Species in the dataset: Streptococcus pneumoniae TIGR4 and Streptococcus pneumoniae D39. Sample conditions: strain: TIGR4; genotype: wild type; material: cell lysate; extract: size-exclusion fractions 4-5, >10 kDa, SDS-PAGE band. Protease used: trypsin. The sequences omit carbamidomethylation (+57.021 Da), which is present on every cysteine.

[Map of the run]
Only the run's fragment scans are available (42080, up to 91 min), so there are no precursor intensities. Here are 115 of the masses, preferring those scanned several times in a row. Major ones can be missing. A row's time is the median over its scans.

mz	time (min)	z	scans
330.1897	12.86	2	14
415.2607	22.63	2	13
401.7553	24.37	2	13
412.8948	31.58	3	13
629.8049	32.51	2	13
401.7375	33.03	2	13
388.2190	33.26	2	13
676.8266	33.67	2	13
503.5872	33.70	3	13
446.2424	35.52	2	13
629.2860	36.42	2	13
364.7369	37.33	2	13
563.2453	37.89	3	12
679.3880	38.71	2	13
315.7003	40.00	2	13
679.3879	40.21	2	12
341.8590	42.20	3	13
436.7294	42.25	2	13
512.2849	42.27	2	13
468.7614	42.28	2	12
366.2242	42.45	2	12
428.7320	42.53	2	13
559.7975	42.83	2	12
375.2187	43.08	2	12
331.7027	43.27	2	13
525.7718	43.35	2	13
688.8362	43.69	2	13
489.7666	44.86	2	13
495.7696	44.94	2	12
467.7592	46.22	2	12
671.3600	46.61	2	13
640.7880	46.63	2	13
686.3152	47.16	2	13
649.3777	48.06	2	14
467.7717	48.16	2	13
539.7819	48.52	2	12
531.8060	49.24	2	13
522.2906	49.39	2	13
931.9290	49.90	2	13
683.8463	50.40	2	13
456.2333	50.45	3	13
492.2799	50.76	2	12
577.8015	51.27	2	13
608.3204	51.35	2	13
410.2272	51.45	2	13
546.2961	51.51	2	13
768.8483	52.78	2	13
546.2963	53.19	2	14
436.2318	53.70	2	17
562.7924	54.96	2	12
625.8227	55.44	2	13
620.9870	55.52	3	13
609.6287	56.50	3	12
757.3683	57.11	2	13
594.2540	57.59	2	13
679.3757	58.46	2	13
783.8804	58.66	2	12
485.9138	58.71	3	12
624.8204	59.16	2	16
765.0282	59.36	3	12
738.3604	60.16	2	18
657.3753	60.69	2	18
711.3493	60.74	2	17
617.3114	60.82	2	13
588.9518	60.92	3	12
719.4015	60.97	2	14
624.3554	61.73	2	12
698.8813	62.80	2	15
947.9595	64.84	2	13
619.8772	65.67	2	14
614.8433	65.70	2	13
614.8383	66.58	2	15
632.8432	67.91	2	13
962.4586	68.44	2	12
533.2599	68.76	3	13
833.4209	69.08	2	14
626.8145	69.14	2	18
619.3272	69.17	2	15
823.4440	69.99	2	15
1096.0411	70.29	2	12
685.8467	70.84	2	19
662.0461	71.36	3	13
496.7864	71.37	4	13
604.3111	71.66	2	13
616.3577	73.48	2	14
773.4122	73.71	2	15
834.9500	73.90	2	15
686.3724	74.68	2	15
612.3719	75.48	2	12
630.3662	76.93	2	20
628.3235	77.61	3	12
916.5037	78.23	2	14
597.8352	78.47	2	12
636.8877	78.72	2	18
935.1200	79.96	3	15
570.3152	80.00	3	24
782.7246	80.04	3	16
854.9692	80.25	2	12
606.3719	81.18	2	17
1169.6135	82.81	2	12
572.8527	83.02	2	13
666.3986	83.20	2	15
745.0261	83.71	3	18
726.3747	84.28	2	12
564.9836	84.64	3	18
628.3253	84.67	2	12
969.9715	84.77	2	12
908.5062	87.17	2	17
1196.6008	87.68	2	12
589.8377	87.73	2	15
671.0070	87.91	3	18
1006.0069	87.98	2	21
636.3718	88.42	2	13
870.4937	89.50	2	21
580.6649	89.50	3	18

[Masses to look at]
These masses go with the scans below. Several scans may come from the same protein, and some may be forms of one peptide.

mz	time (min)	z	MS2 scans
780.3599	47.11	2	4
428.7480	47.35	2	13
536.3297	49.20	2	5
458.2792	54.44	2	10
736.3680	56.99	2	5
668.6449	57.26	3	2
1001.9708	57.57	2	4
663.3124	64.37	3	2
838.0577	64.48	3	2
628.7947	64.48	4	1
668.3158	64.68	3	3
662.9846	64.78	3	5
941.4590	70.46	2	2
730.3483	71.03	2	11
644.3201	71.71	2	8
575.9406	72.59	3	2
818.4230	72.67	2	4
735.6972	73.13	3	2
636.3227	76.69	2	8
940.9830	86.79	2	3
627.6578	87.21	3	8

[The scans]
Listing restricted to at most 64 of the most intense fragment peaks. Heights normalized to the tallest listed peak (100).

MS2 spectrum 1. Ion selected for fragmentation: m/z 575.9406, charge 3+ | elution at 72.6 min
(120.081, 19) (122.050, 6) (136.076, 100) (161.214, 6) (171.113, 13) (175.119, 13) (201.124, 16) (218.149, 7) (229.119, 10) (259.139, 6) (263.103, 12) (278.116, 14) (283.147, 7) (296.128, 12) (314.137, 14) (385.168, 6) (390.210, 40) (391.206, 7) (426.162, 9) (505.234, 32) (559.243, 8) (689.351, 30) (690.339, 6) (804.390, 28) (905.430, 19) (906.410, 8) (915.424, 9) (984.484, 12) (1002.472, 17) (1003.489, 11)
Annotated peaks:
175.119: y1
390.210: y3
505.234: y4
689.351: y6
804.390: y7
905.430: y8
1002.472: y9
278.116: b3
259.139: y2-NH3
559.243: y5-NH3
984.484: y9-H2O
201.124: int. DL-CO
229.119: int. DL
263.103: int. FD
314.137: int. PTD
426.162: int. YFD
120.081: immonium F
136.076: immonium Y
What it could be: {"GGYFDLAPTDLADNTR": "99%"}

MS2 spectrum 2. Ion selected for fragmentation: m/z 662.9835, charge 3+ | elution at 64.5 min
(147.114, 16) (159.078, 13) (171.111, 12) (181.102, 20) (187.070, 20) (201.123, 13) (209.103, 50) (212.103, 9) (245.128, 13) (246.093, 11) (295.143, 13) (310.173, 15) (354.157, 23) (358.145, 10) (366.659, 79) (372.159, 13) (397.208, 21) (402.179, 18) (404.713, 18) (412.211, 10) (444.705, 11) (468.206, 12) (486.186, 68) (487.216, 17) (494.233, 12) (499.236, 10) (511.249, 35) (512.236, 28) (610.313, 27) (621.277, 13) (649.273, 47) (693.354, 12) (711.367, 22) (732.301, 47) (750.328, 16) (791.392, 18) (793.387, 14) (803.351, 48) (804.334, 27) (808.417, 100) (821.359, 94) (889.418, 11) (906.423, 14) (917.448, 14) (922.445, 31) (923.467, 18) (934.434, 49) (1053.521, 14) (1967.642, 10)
Annotated peaks:
147.114: y1
310.173: y2
397.208: y3
511.249: y4
610.313: y5
711.367: y6
808.417: y7
404.713: y7++
922.445: y8
1053.521: y9
209.103: b2
649.273: b5
750.328: b6
821.359: b7
934.434: b8
494.233: y4-NH3
693.354: y6-H2O
791.392: y7-NH3
354.157: b3-H2O
468.206: b4-H2O
732.301: b6-H2O
366.659: b6-H2O++
803.351: b7-H2O
804.334: b7-NH3
402.179: b7-H2O++
621.277: a5
201.123: int. TV
212.103: int. NP
What it could be: {"HAYNYTAIMNPTVNSYK": "99%"}

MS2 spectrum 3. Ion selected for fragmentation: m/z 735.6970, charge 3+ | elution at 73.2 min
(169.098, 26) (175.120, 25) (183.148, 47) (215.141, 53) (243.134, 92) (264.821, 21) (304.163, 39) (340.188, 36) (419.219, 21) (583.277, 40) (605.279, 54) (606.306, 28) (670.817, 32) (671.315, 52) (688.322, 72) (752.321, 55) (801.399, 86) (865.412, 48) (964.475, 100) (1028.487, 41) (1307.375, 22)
Annotated peaks:
175.120: y1
304.163: y2
605.279: y5
752.321: y6
865.412: y7
1028.487: y8
243.134: b2
964.475: y8-CH4SO
215.141: a2
169.098: int. AP
340.188: int. PIE
583.277: int. PIEEN
What it could be: {"IEAPAPIEENIYIM(+15.99)TAEER": "90%"}

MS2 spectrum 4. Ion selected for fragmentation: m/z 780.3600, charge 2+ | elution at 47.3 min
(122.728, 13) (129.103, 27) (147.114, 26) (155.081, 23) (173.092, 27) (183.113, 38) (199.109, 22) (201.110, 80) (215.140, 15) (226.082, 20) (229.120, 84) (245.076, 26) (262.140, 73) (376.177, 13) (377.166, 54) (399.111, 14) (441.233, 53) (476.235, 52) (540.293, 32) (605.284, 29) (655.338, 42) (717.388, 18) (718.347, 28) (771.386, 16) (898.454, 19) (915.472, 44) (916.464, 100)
Annotated peaks:
147.114: y1
262.140: y2
377.166: y3
476.235: y4
605.284: y5
718.347: y6
916.464: y8
229.120: b2
129.103: y1-H2O
898.454: y8-H2O
199.109: int. PT
215.140: int. TL
245.076: int. DE
441.233: int. PTLE
What it could be: {"LDENGDPTLEVN(+0.98)DK": "99%"}

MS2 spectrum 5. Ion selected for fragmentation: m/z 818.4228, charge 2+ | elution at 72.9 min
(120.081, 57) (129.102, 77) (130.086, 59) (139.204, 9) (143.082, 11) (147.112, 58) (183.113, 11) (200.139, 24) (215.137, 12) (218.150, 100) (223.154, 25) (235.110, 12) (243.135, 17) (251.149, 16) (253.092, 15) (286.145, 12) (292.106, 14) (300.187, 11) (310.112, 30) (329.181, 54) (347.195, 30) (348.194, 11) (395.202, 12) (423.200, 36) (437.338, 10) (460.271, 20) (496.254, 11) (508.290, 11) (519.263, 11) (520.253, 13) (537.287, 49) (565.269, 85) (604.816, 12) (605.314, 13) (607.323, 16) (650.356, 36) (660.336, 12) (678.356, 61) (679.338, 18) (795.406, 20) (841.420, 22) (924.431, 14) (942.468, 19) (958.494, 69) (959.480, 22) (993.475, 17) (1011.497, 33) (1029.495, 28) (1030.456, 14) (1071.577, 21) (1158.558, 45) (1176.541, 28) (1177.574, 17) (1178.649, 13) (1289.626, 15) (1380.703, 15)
Annotated peaks:
147.112: y1
218.150: y2
347.195: y3
460.271: y4
958.494: y8
1071.577: y9
604.816: y10++
1380.703: y12
143.082: b2
565.269: b6
678.356: b7
841.420: b8
942.468: b9
1029.495: b10
129.102: y1-H2O
130.086: y1-NH3
200.139: y2-H2O
329.181: y3-H2O
660.336: b7-H2O
1011.497: b10-H2O
1158.558: b11-H2O
215.137: int. LE-CO
223.154: int. HI-CO
243.135: int. LE
251.149: int. HI
253.092: int. DH
310.112: int. GDH
348.194: int. SFL
423.200: int. LGDH
120.081: immonium F
605.314: y10++ iso1
What it could be: {"AALGDHIYTSFLEAK": "99%"}

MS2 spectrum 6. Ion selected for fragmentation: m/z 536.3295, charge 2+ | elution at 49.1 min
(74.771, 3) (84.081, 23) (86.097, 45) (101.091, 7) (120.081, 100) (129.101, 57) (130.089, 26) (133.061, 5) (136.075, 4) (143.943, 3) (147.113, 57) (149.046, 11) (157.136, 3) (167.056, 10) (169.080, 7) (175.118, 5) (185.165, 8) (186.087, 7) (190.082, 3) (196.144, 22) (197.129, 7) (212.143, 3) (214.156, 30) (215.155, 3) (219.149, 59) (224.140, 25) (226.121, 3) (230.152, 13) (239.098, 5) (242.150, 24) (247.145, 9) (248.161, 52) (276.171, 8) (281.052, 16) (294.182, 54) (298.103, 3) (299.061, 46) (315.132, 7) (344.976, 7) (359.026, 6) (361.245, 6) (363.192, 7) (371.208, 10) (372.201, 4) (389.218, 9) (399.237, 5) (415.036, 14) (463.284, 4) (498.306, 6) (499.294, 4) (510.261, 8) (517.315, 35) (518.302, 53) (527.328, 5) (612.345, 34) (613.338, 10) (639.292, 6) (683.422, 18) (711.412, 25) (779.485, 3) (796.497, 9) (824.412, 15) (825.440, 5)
Annotated peaks:
147.113: y1
248.161: y2
361.245: y3
399.237: b3
498.306: b4
612.345: b5
711.412: b6
463.284: b8++
129.101: y1-H2O
230.152: y2-H2O
683.422: a6
527.328: parent-H2O++
84.081: immonium K-NH3
86.097: immonium L/I
What it could be: {"REIVNVLTK": "99%"}

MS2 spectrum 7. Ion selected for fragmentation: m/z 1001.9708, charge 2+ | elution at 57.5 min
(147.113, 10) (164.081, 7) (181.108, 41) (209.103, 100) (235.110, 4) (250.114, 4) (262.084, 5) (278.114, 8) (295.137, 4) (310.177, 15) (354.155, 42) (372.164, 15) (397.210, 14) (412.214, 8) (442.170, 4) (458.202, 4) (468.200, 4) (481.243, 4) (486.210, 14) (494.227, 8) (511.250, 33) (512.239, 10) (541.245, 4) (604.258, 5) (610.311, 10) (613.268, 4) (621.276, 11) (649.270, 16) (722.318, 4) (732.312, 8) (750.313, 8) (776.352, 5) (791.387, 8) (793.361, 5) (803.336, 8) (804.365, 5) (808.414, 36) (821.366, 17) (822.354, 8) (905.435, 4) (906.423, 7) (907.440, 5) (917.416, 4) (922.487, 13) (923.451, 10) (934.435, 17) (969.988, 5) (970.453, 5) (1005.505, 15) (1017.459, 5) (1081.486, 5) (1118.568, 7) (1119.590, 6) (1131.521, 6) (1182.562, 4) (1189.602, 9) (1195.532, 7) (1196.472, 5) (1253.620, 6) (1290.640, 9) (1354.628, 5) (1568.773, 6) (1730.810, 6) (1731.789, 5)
Relative to scan 2, this peptide measures about 16.00 Da heavier. Recurring here: scan 2's b7, b8, y1, y2, y3, y4, y5 and y7.
Annotated peaks:
147.113: y1
310.177: y2
397.210: y3
511.250: y4
610.311: y5
808.414: y7
1182.562: y10
1253.620: y11
209.103: b2
372.164: b3
486.210: b4
649.270: b5
750.313: b6
821.366: b7
934.435: b8
1081.486: b9
541.245: b9++
1195.532: b10
494.227: y4-NH3
791.387: y7-NH3
905.435: y8-NH3
1005.505: y9-CH4SO
354.155: b3-H2O
468.200: b4-H2O
732.312: b6-H2O
803.336: b7-H2O
917.416: b8-NH3
1131.521: b10-CH4SO
181.108: a2
621.276: a5
793.361: a7
262.084: int. M(+15.99)N
278.114: int. YN
What it could be: {"HAYNYTAIM(+15.99)NPTVNSYK": "99%"}

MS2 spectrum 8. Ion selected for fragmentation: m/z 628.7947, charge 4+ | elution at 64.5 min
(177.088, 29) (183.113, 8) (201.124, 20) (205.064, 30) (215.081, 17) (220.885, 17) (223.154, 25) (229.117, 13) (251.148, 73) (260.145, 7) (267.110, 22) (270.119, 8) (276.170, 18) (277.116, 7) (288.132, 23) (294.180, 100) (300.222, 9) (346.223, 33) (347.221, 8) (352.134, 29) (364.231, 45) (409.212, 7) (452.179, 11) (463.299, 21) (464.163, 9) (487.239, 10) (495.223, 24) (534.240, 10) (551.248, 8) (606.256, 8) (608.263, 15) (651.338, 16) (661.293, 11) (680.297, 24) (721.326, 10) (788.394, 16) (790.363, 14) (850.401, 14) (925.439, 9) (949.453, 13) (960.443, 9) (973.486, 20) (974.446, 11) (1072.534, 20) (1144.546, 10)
Annotated peaks:
294.180: y2
409.212: y3
651.338: y5
788.394: y6
973.486: y8
487.239: y8++
1072.534: y9
205.064: b2
352.134: b3
276.170: y2-H2O
288.132: b3-CH4SO
495.223: int. HEID
What it could be: {"M(+15.99)GFEVEASHHEVAVGQHEIDFK": "90%"}

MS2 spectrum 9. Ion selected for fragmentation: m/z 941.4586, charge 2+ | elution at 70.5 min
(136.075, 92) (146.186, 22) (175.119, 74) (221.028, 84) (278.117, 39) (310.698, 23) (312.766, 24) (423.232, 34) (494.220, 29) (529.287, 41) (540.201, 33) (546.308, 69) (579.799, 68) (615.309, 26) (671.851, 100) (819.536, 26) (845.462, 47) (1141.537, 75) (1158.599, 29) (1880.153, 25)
Relative to scan 1, the neutral mass is about 156.10 Da heavier. Recurring here: scan 1's b3 and y1. Shifted by that mass: that scan's y3 to 546.308 (y4 here), y6 to 845.462 (y7 here), y9 to 1158.599 (y10 here).
Annotated peaks:
175.119: y1
546.308: y4
845.462: y7
1158.599: y10
579.799: y10++
615.309: y11++
671.851: y12++
278.117: b3
540.201: b5
529.287: y4-NH3
136.075: immonium Y
What it could be: {"GGYFDLAPTDLADNTRR": "90%"}

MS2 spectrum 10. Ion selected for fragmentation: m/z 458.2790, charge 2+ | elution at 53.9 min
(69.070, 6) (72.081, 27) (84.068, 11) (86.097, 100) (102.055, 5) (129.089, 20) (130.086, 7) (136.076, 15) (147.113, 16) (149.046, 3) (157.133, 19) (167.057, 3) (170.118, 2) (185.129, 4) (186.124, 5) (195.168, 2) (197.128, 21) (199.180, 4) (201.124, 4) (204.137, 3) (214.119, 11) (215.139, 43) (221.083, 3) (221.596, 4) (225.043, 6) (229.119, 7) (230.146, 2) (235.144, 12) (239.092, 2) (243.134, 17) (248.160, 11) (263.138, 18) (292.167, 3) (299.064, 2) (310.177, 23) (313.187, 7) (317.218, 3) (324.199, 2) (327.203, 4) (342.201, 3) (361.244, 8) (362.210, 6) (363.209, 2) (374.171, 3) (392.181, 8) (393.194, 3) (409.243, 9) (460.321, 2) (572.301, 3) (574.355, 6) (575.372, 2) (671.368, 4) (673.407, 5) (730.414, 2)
Compared with scan 6, the neutral mass is about 156.10 Da lighter. The peaks in common include that scan's y1, y2 and y3. Moved by the same mass: that scan's b3 to 243.134 (b2 here), b4 to 342.201 (b3 here).
Annotated peaks:
147.113: y1
248.160: y2
361.244: y3
574.355: y5
243.134: b2
342.201: b3
130.086: y1-NH3
102.055: a1
215.139: a2
186.124: int. VN-CO
214.119: int. VN
313.187: int. VNV
327.203: int. IVN
72.081: immonium V
86.097: immonium L/I
What it could be: {"EIVNVLTK": "99%"}

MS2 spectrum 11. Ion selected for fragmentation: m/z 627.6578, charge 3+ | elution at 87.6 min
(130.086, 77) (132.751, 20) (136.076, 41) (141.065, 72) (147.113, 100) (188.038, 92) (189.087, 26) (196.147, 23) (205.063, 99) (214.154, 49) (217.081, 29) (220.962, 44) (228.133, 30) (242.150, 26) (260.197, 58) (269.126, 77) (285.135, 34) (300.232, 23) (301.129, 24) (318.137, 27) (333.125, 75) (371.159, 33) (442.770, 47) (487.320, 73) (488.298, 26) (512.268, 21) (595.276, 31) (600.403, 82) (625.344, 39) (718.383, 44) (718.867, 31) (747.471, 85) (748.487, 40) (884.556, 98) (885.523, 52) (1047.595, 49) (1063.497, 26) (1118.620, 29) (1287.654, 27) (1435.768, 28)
Annotated peaks:
147.113: y1
260.197: y2
487.320: y5
600.403: y6
747.471: y7
442.770: y8++
1047.595: y9
1118.620: y10
1435.768: y13
718.383: y13++
205.063: b2
333.125: b3
130.086: y1-NH3
141.065: b2-CH4SO
189.087: int. SE-CO
214.154: int. QL-CO
217.081: int. SE
228.133: int. LGG
242.150: int. QL
285.135: int. HF
301.129: int. YH
136.076: immonium Y
What it could be: {"GM(+15.99)QLSETAYHFLGGLIK": "99%"}

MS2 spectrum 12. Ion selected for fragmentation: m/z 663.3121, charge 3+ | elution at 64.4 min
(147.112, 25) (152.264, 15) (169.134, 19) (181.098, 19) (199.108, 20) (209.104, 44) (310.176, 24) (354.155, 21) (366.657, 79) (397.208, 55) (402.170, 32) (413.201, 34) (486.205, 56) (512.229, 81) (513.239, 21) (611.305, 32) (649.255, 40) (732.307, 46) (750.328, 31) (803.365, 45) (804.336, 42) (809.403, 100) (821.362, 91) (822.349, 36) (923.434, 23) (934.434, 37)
Compared with scan 2, this peptide measures about 0.99 Da heavier. The peaks in common include that scan's b2, b6, b7, b8, y1, y2 and y3. Moved by the same mass: that scan's y4 to 512.229, y5 to 611.305, y7 to 809.403, y8 to 923.434.
Annotated peaks:
147.112: y1
310.176: y2
397.208: y3
199.108: y3++
512.229: y4
611.305: y5
809.403: y7
923.434: y8
209.104: b2
486.205: b4
750.328: b6
821.362: b7
934.434: b8
354.155: b3-H2O
732.307: b6-H2O
366.657: b6-H2O++
804.336: b7-NH3
402.170: b7-H2O++
413.201: int. PTVN(+0.98)
What it could be: {"HAYNYTAIMNPTVN(+0.98)SYK": "99%"}

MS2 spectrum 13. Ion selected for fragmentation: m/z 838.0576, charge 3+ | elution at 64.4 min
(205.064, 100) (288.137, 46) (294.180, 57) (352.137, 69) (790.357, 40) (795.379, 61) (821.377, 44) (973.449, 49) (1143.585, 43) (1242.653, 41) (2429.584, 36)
The same neutral mass as scan 8, at another charge and at about the same time. The peaks in common include scan 8's b2, b3 and y2.
Annotated peaks:
294.180: y2
1143.585: y10
1242.653: y11
205.064: b2
352.137: b3
288.137: b3-CH4SO
What it could be: {"M(+15.99)GFEVEASHHEVAVGQHEIDFK": "60%"}

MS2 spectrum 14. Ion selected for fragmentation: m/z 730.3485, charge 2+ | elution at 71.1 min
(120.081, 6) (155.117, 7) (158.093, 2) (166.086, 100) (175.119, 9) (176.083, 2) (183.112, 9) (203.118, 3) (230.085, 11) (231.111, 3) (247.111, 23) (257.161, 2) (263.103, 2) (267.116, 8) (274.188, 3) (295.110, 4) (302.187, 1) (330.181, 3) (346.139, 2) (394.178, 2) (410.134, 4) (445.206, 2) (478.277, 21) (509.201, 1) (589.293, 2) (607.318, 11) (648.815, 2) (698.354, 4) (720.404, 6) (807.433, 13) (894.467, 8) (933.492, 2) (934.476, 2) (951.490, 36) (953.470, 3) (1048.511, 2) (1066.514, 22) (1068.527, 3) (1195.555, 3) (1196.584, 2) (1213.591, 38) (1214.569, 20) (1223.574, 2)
Annotated peaks:
175.119: y1
274.188: y2
478.277: y4
607.318: y5
720.404: y6
807.433: y7
894.467: y8
951.490: y9
1066.514: y10
1213.591: y11
247.111: b2
394.178: b3
509.201: b4
158.093: y1-NH3
257.161: y2-NH3
1048.511: y10-H2O
183.112: b2-CH4SO
330.181: b3-CH4SO
445.206: b4-CH4SO
263.103: int. FD
267.116: int. M(+15.99)F-CO
295.110: int. M(+15.99)F
120.081: immonium F
What it could be: {"VM(+15.99)FDGSSIEGFVR": "99%"}

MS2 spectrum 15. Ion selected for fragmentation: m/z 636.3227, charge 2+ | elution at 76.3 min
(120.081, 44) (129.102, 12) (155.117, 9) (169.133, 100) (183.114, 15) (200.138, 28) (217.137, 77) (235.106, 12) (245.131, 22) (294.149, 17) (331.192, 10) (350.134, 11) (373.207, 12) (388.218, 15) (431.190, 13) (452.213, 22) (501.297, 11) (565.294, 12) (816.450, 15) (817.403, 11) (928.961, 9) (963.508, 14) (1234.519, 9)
Annotated peaks:
294.149: y2
452.213: y4
565.294: y5
245.131: b2
129.102: y1-H2O
388.218: y4-CH4SO
816.450: y8-CH4SO
963.508: y9-CH4SO
217.137: a2
350.134: int. FSD
120.081: immonium F
What it could be: {"LMFSDILGTM(+15.99)K": "90%"}

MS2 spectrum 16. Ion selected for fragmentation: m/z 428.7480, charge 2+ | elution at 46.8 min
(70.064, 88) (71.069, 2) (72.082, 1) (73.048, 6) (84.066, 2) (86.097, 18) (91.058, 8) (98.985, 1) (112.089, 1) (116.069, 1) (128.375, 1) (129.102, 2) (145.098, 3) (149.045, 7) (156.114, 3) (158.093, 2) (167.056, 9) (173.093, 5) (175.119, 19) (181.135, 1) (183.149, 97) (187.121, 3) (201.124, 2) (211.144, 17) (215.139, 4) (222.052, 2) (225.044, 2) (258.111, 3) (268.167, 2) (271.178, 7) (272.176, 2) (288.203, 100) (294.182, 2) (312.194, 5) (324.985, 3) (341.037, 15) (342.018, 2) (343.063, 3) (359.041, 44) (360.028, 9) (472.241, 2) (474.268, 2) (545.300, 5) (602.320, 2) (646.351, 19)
Annotated peaks:
175.119: y1
288.203: y2
474.268: y4
545.300: y5
646.351: y6
211.144: b2
312.194: b3
158.093: y1-NH3
271.178: y2-NH3
294.182: b3-H2O
183.149: a2
145.098: int. TA-CO
173.093: int. TA
215.139: int. IT
258.111: int. AAD
70.064: immonium P
86.097: immonium L/I
What it could be: {"PITAADIR": "99%"}

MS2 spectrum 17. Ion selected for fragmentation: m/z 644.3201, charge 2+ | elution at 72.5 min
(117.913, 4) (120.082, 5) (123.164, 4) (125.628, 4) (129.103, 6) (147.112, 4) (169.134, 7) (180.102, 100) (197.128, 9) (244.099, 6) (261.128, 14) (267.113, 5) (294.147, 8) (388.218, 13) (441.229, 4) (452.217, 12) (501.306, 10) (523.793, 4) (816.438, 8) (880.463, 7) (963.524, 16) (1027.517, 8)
Relative to scan 15, this peptide measures about 15.99 Da heavier. The peaks in common include that scan's y2 and y4. Shifted by that mass: scan 15's b2 to 261.128.
Annotated peaks:
147.112: y1
294.147: y2
452.217: y4
1027.517: y9
261.128: b2
129.103: y1-H2O
388.218: y4-CH4SO
501.306: y5-CH4SO
197.128: b2-CH4SO
120.082: immonium F
What it could be: {"LM(+15.99)FSDILGTM(+15.99)K": "90%"}

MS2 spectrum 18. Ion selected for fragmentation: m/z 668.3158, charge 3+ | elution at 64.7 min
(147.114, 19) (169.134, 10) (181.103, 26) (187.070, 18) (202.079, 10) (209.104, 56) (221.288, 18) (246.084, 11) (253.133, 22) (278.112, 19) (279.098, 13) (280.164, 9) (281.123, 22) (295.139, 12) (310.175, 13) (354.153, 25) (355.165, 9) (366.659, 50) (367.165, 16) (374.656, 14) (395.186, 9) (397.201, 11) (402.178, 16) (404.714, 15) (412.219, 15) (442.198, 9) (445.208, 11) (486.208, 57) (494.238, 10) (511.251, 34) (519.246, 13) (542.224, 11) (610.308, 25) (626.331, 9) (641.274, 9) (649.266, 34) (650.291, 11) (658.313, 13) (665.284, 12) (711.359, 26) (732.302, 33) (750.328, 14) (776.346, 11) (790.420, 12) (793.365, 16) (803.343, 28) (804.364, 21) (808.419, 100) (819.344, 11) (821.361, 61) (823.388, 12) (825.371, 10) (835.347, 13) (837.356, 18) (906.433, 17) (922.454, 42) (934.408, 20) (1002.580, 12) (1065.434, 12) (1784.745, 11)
Same neutral mass as scan 7, in a different charge state, but 7 min later. Recurring here: scan 7's b6, b7, y1, y2, y3, y4, y5 and y7.
Annotated peaks:
147.114: y1
310.175: y2
397.201: y3
511.251: y4
610.308: y5
711.359: y6
808.419: y7
404.714: y7++
922.454: y8
209.104: b2
486.208: b4
649.266: b5
750.328: b6
821.361: b7
790.420: y7-H2O
354.153: b3-H2O
732.302: b6-H2O
366.659: b6-H2O++
803.343: b7-H2O
402.178: b7-H2O++
793.365: a7
278.112: int. YN
412.219: int. NPTV
542.224: int. YNYT
What it could be: {"HAYNYTAIM(+15.99)NPTVNSYK": "99%"}

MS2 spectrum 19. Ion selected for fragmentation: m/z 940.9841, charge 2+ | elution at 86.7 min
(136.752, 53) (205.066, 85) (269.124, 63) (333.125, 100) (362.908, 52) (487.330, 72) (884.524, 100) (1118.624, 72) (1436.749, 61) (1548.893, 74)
Same neutral mass as scan 11, in a different charge state. Shared peaks include scan 11's b2, b3, y5 and y10.
Annotated peaks:
487.330: y5
884.524: y8
1118.624: y10
205.066: b2
333.125: b3
269.124: b3-CH4SO
What it could be: {"GM(+15.99)QLSETAYHFLGGLIK": "90%"}

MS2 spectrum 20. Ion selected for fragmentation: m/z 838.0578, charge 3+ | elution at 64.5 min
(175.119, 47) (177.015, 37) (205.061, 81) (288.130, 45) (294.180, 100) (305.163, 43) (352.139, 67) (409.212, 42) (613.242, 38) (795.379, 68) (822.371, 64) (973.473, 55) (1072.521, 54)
The same neutral mass as scan 8, at another charge and at about the same time. Shared peaks include that scan's b2, b3, y2, y3, y8 and y9.
Annotated peaks:
294.180: y2
409.212: y3
973.473: y8
1072.521: y9
205.061: b2
352.139: b3
What it could be: {"M(+15.99)GFEVEASHHEVAVGQHEIDFK": "90%"}

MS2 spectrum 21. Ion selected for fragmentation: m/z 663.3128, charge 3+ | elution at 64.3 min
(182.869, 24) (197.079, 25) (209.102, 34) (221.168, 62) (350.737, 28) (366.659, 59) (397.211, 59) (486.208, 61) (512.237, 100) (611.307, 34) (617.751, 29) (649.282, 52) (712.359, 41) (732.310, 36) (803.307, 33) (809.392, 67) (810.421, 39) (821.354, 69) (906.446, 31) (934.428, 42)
Same precursor as scan 12 and at about the same time. Recurring here: that scan's b2, b4, b7, b8, y3, y4, y5 and y7.
Annotated peaks:
397.211: y3
512.237: y4
611.307: y5
712.359: y6
809.392: y7
209.102: b2
486.208: b4
649.282: b5
821.354: b7
934.428: b8
732.310: b6-H2O
366.659: b6-H2O++
906.446: a8
What it could be: {"HAYNYTAIMNPTVN(+0.98)SYK": "98%"}

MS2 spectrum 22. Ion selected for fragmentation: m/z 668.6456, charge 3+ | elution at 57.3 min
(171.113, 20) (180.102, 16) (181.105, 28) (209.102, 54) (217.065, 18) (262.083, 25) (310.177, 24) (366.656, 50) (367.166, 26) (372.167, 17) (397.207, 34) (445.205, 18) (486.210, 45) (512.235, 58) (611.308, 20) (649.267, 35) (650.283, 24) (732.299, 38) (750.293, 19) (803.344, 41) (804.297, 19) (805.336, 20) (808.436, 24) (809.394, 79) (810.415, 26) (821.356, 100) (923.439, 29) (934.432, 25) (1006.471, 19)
Against scan 7, the neutral mass is about 0.99 Da heavier. Recurring here: scan 7's b2, b3, b4, b5, b7, b8, y2 and y3. Shifted by that mass: that scan's y4 to 512.235, y5 to 611.308, y7 to 809.394.
Annotated peaks:
310.177: y2
397.207: y3
512.235: y4
611.308: y5
809.394: y7
923.439: y8
209.102: b2
372.167: b3
486.210: b4
649.267: b5
821.356: b7
934.432: b8
732.299: b6-H2O
366.656: b6-H2O++
803.344: b7-H2O
181.105: a2
262.083: int. M(+15.99)N
What it could be: {"HAYNYTAIM(+15.99)NPTVN(+0.98)SYK": "99%"}

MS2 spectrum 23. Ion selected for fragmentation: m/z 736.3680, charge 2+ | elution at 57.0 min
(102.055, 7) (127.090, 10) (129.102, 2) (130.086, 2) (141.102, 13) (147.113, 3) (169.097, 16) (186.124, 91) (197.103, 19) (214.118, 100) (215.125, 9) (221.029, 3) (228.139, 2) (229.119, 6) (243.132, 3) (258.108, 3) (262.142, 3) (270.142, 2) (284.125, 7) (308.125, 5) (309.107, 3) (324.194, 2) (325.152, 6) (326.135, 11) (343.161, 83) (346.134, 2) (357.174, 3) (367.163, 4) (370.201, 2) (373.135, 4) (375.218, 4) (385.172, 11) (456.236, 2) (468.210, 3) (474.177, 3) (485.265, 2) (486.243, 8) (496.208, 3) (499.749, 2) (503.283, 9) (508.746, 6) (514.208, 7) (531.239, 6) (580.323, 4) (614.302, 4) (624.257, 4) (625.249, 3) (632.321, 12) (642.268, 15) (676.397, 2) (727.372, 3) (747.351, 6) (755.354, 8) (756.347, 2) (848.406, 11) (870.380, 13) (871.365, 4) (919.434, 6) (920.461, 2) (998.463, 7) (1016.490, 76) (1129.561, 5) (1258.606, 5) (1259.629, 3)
Annotated peaks:
147.113: y1
262.142: y2
375.218: y3
503.283: y4
632.321: y5
747.351: y6
848.406: y7
919.434: y8
1016.490: y9
508.746: y9++
1129.561: y10
1258.606: y11
214.118: b2
343.161: b3
129.102: y1-H2O
130.086: y1-NH3
485.265: y4-H2O
998.463: y9-H2O
499.749: y9-H2O++
325.152: b3-H2O
326.135: b3-NH3
186.124: a2
727.372: parent-H2O++
141.102: int. PA-CO
169.097: int. PA
229.119: int. VE
243.132: int. EI
258.108: int. EQ
270.142: int. PAT
357.174: int. QLD
373.135: int. DEQ
385.172: int. PATD
642.268: int. PATDEQ
102.055: immonium E
What it could be: {"NVEIPATDEQLDK": "99%"}

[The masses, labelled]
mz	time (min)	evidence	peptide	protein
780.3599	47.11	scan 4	LDENGDPTLEVN(+0.98)DK	glnA
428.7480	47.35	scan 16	PITAADIR	glnA
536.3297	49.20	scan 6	REIVNVLTK	glnA
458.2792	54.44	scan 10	EIVNVLTK	glnA
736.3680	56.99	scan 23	NVEIPATDEQLDK	glnA
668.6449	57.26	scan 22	HAYNYTAIM(+15.99)NPTVN(+0.98)SYK	glnA
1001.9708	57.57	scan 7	HAYNYTAIM(+15.99)NPTVNSYK	glnA
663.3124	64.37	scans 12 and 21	HAYNYTAIMNPTVN(+0.98)SYK	glnA
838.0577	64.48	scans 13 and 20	M(+15.99)GFEVEASHHEVAVGQHEIDFK	glnA
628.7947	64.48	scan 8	M(+15.99)GFEVEASHHEVAVGQHEIDFK	glnA
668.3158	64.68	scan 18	HAYNYTAIM(+15.99)NPTVNSYK	glnA
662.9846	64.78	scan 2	HAYNYTAIMNPTVNSYK	glnA
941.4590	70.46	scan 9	GGYFDLAPTDLADNTRR	glnA
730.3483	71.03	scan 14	VM(+15.99)FDGSSIEGFVR	glnA
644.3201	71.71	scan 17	LM(+15.99)FSDILGTM(+15.99)K	glnA
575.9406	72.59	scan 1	GGYFDLAPTDLADNTR	glnA
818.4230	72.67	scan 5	AALGDHIYTSFLEAK	glnA
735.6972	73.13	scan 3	IEAPAPIEENIYIM(+15.99)TAEER	glnA
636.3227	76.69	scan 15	LMFSDILGTM(+15.99)K	glnA
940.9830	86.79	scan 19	GM(+15.99)QLSETAYHFLGGLIK	glnA
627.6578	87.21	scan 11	GM(+15.99)QLSETAYHFLGGLIK	glnA

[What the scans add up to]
- Scans 1, 2, 3, 4, 5, 6, 7, 8, 9, 10, 11, 12, 14, 15, 16, 17, 18, 19, 20, 21, 22 and 23: 14 peptides of Glutamine synthetase (glnA, A0A0H2ZNI4). These scans cover residues 2-9, 22-45, 51-63, 141-201, 268-301, 366-384 and 411-425 of its 448 residues. Scan 13 may belong here too.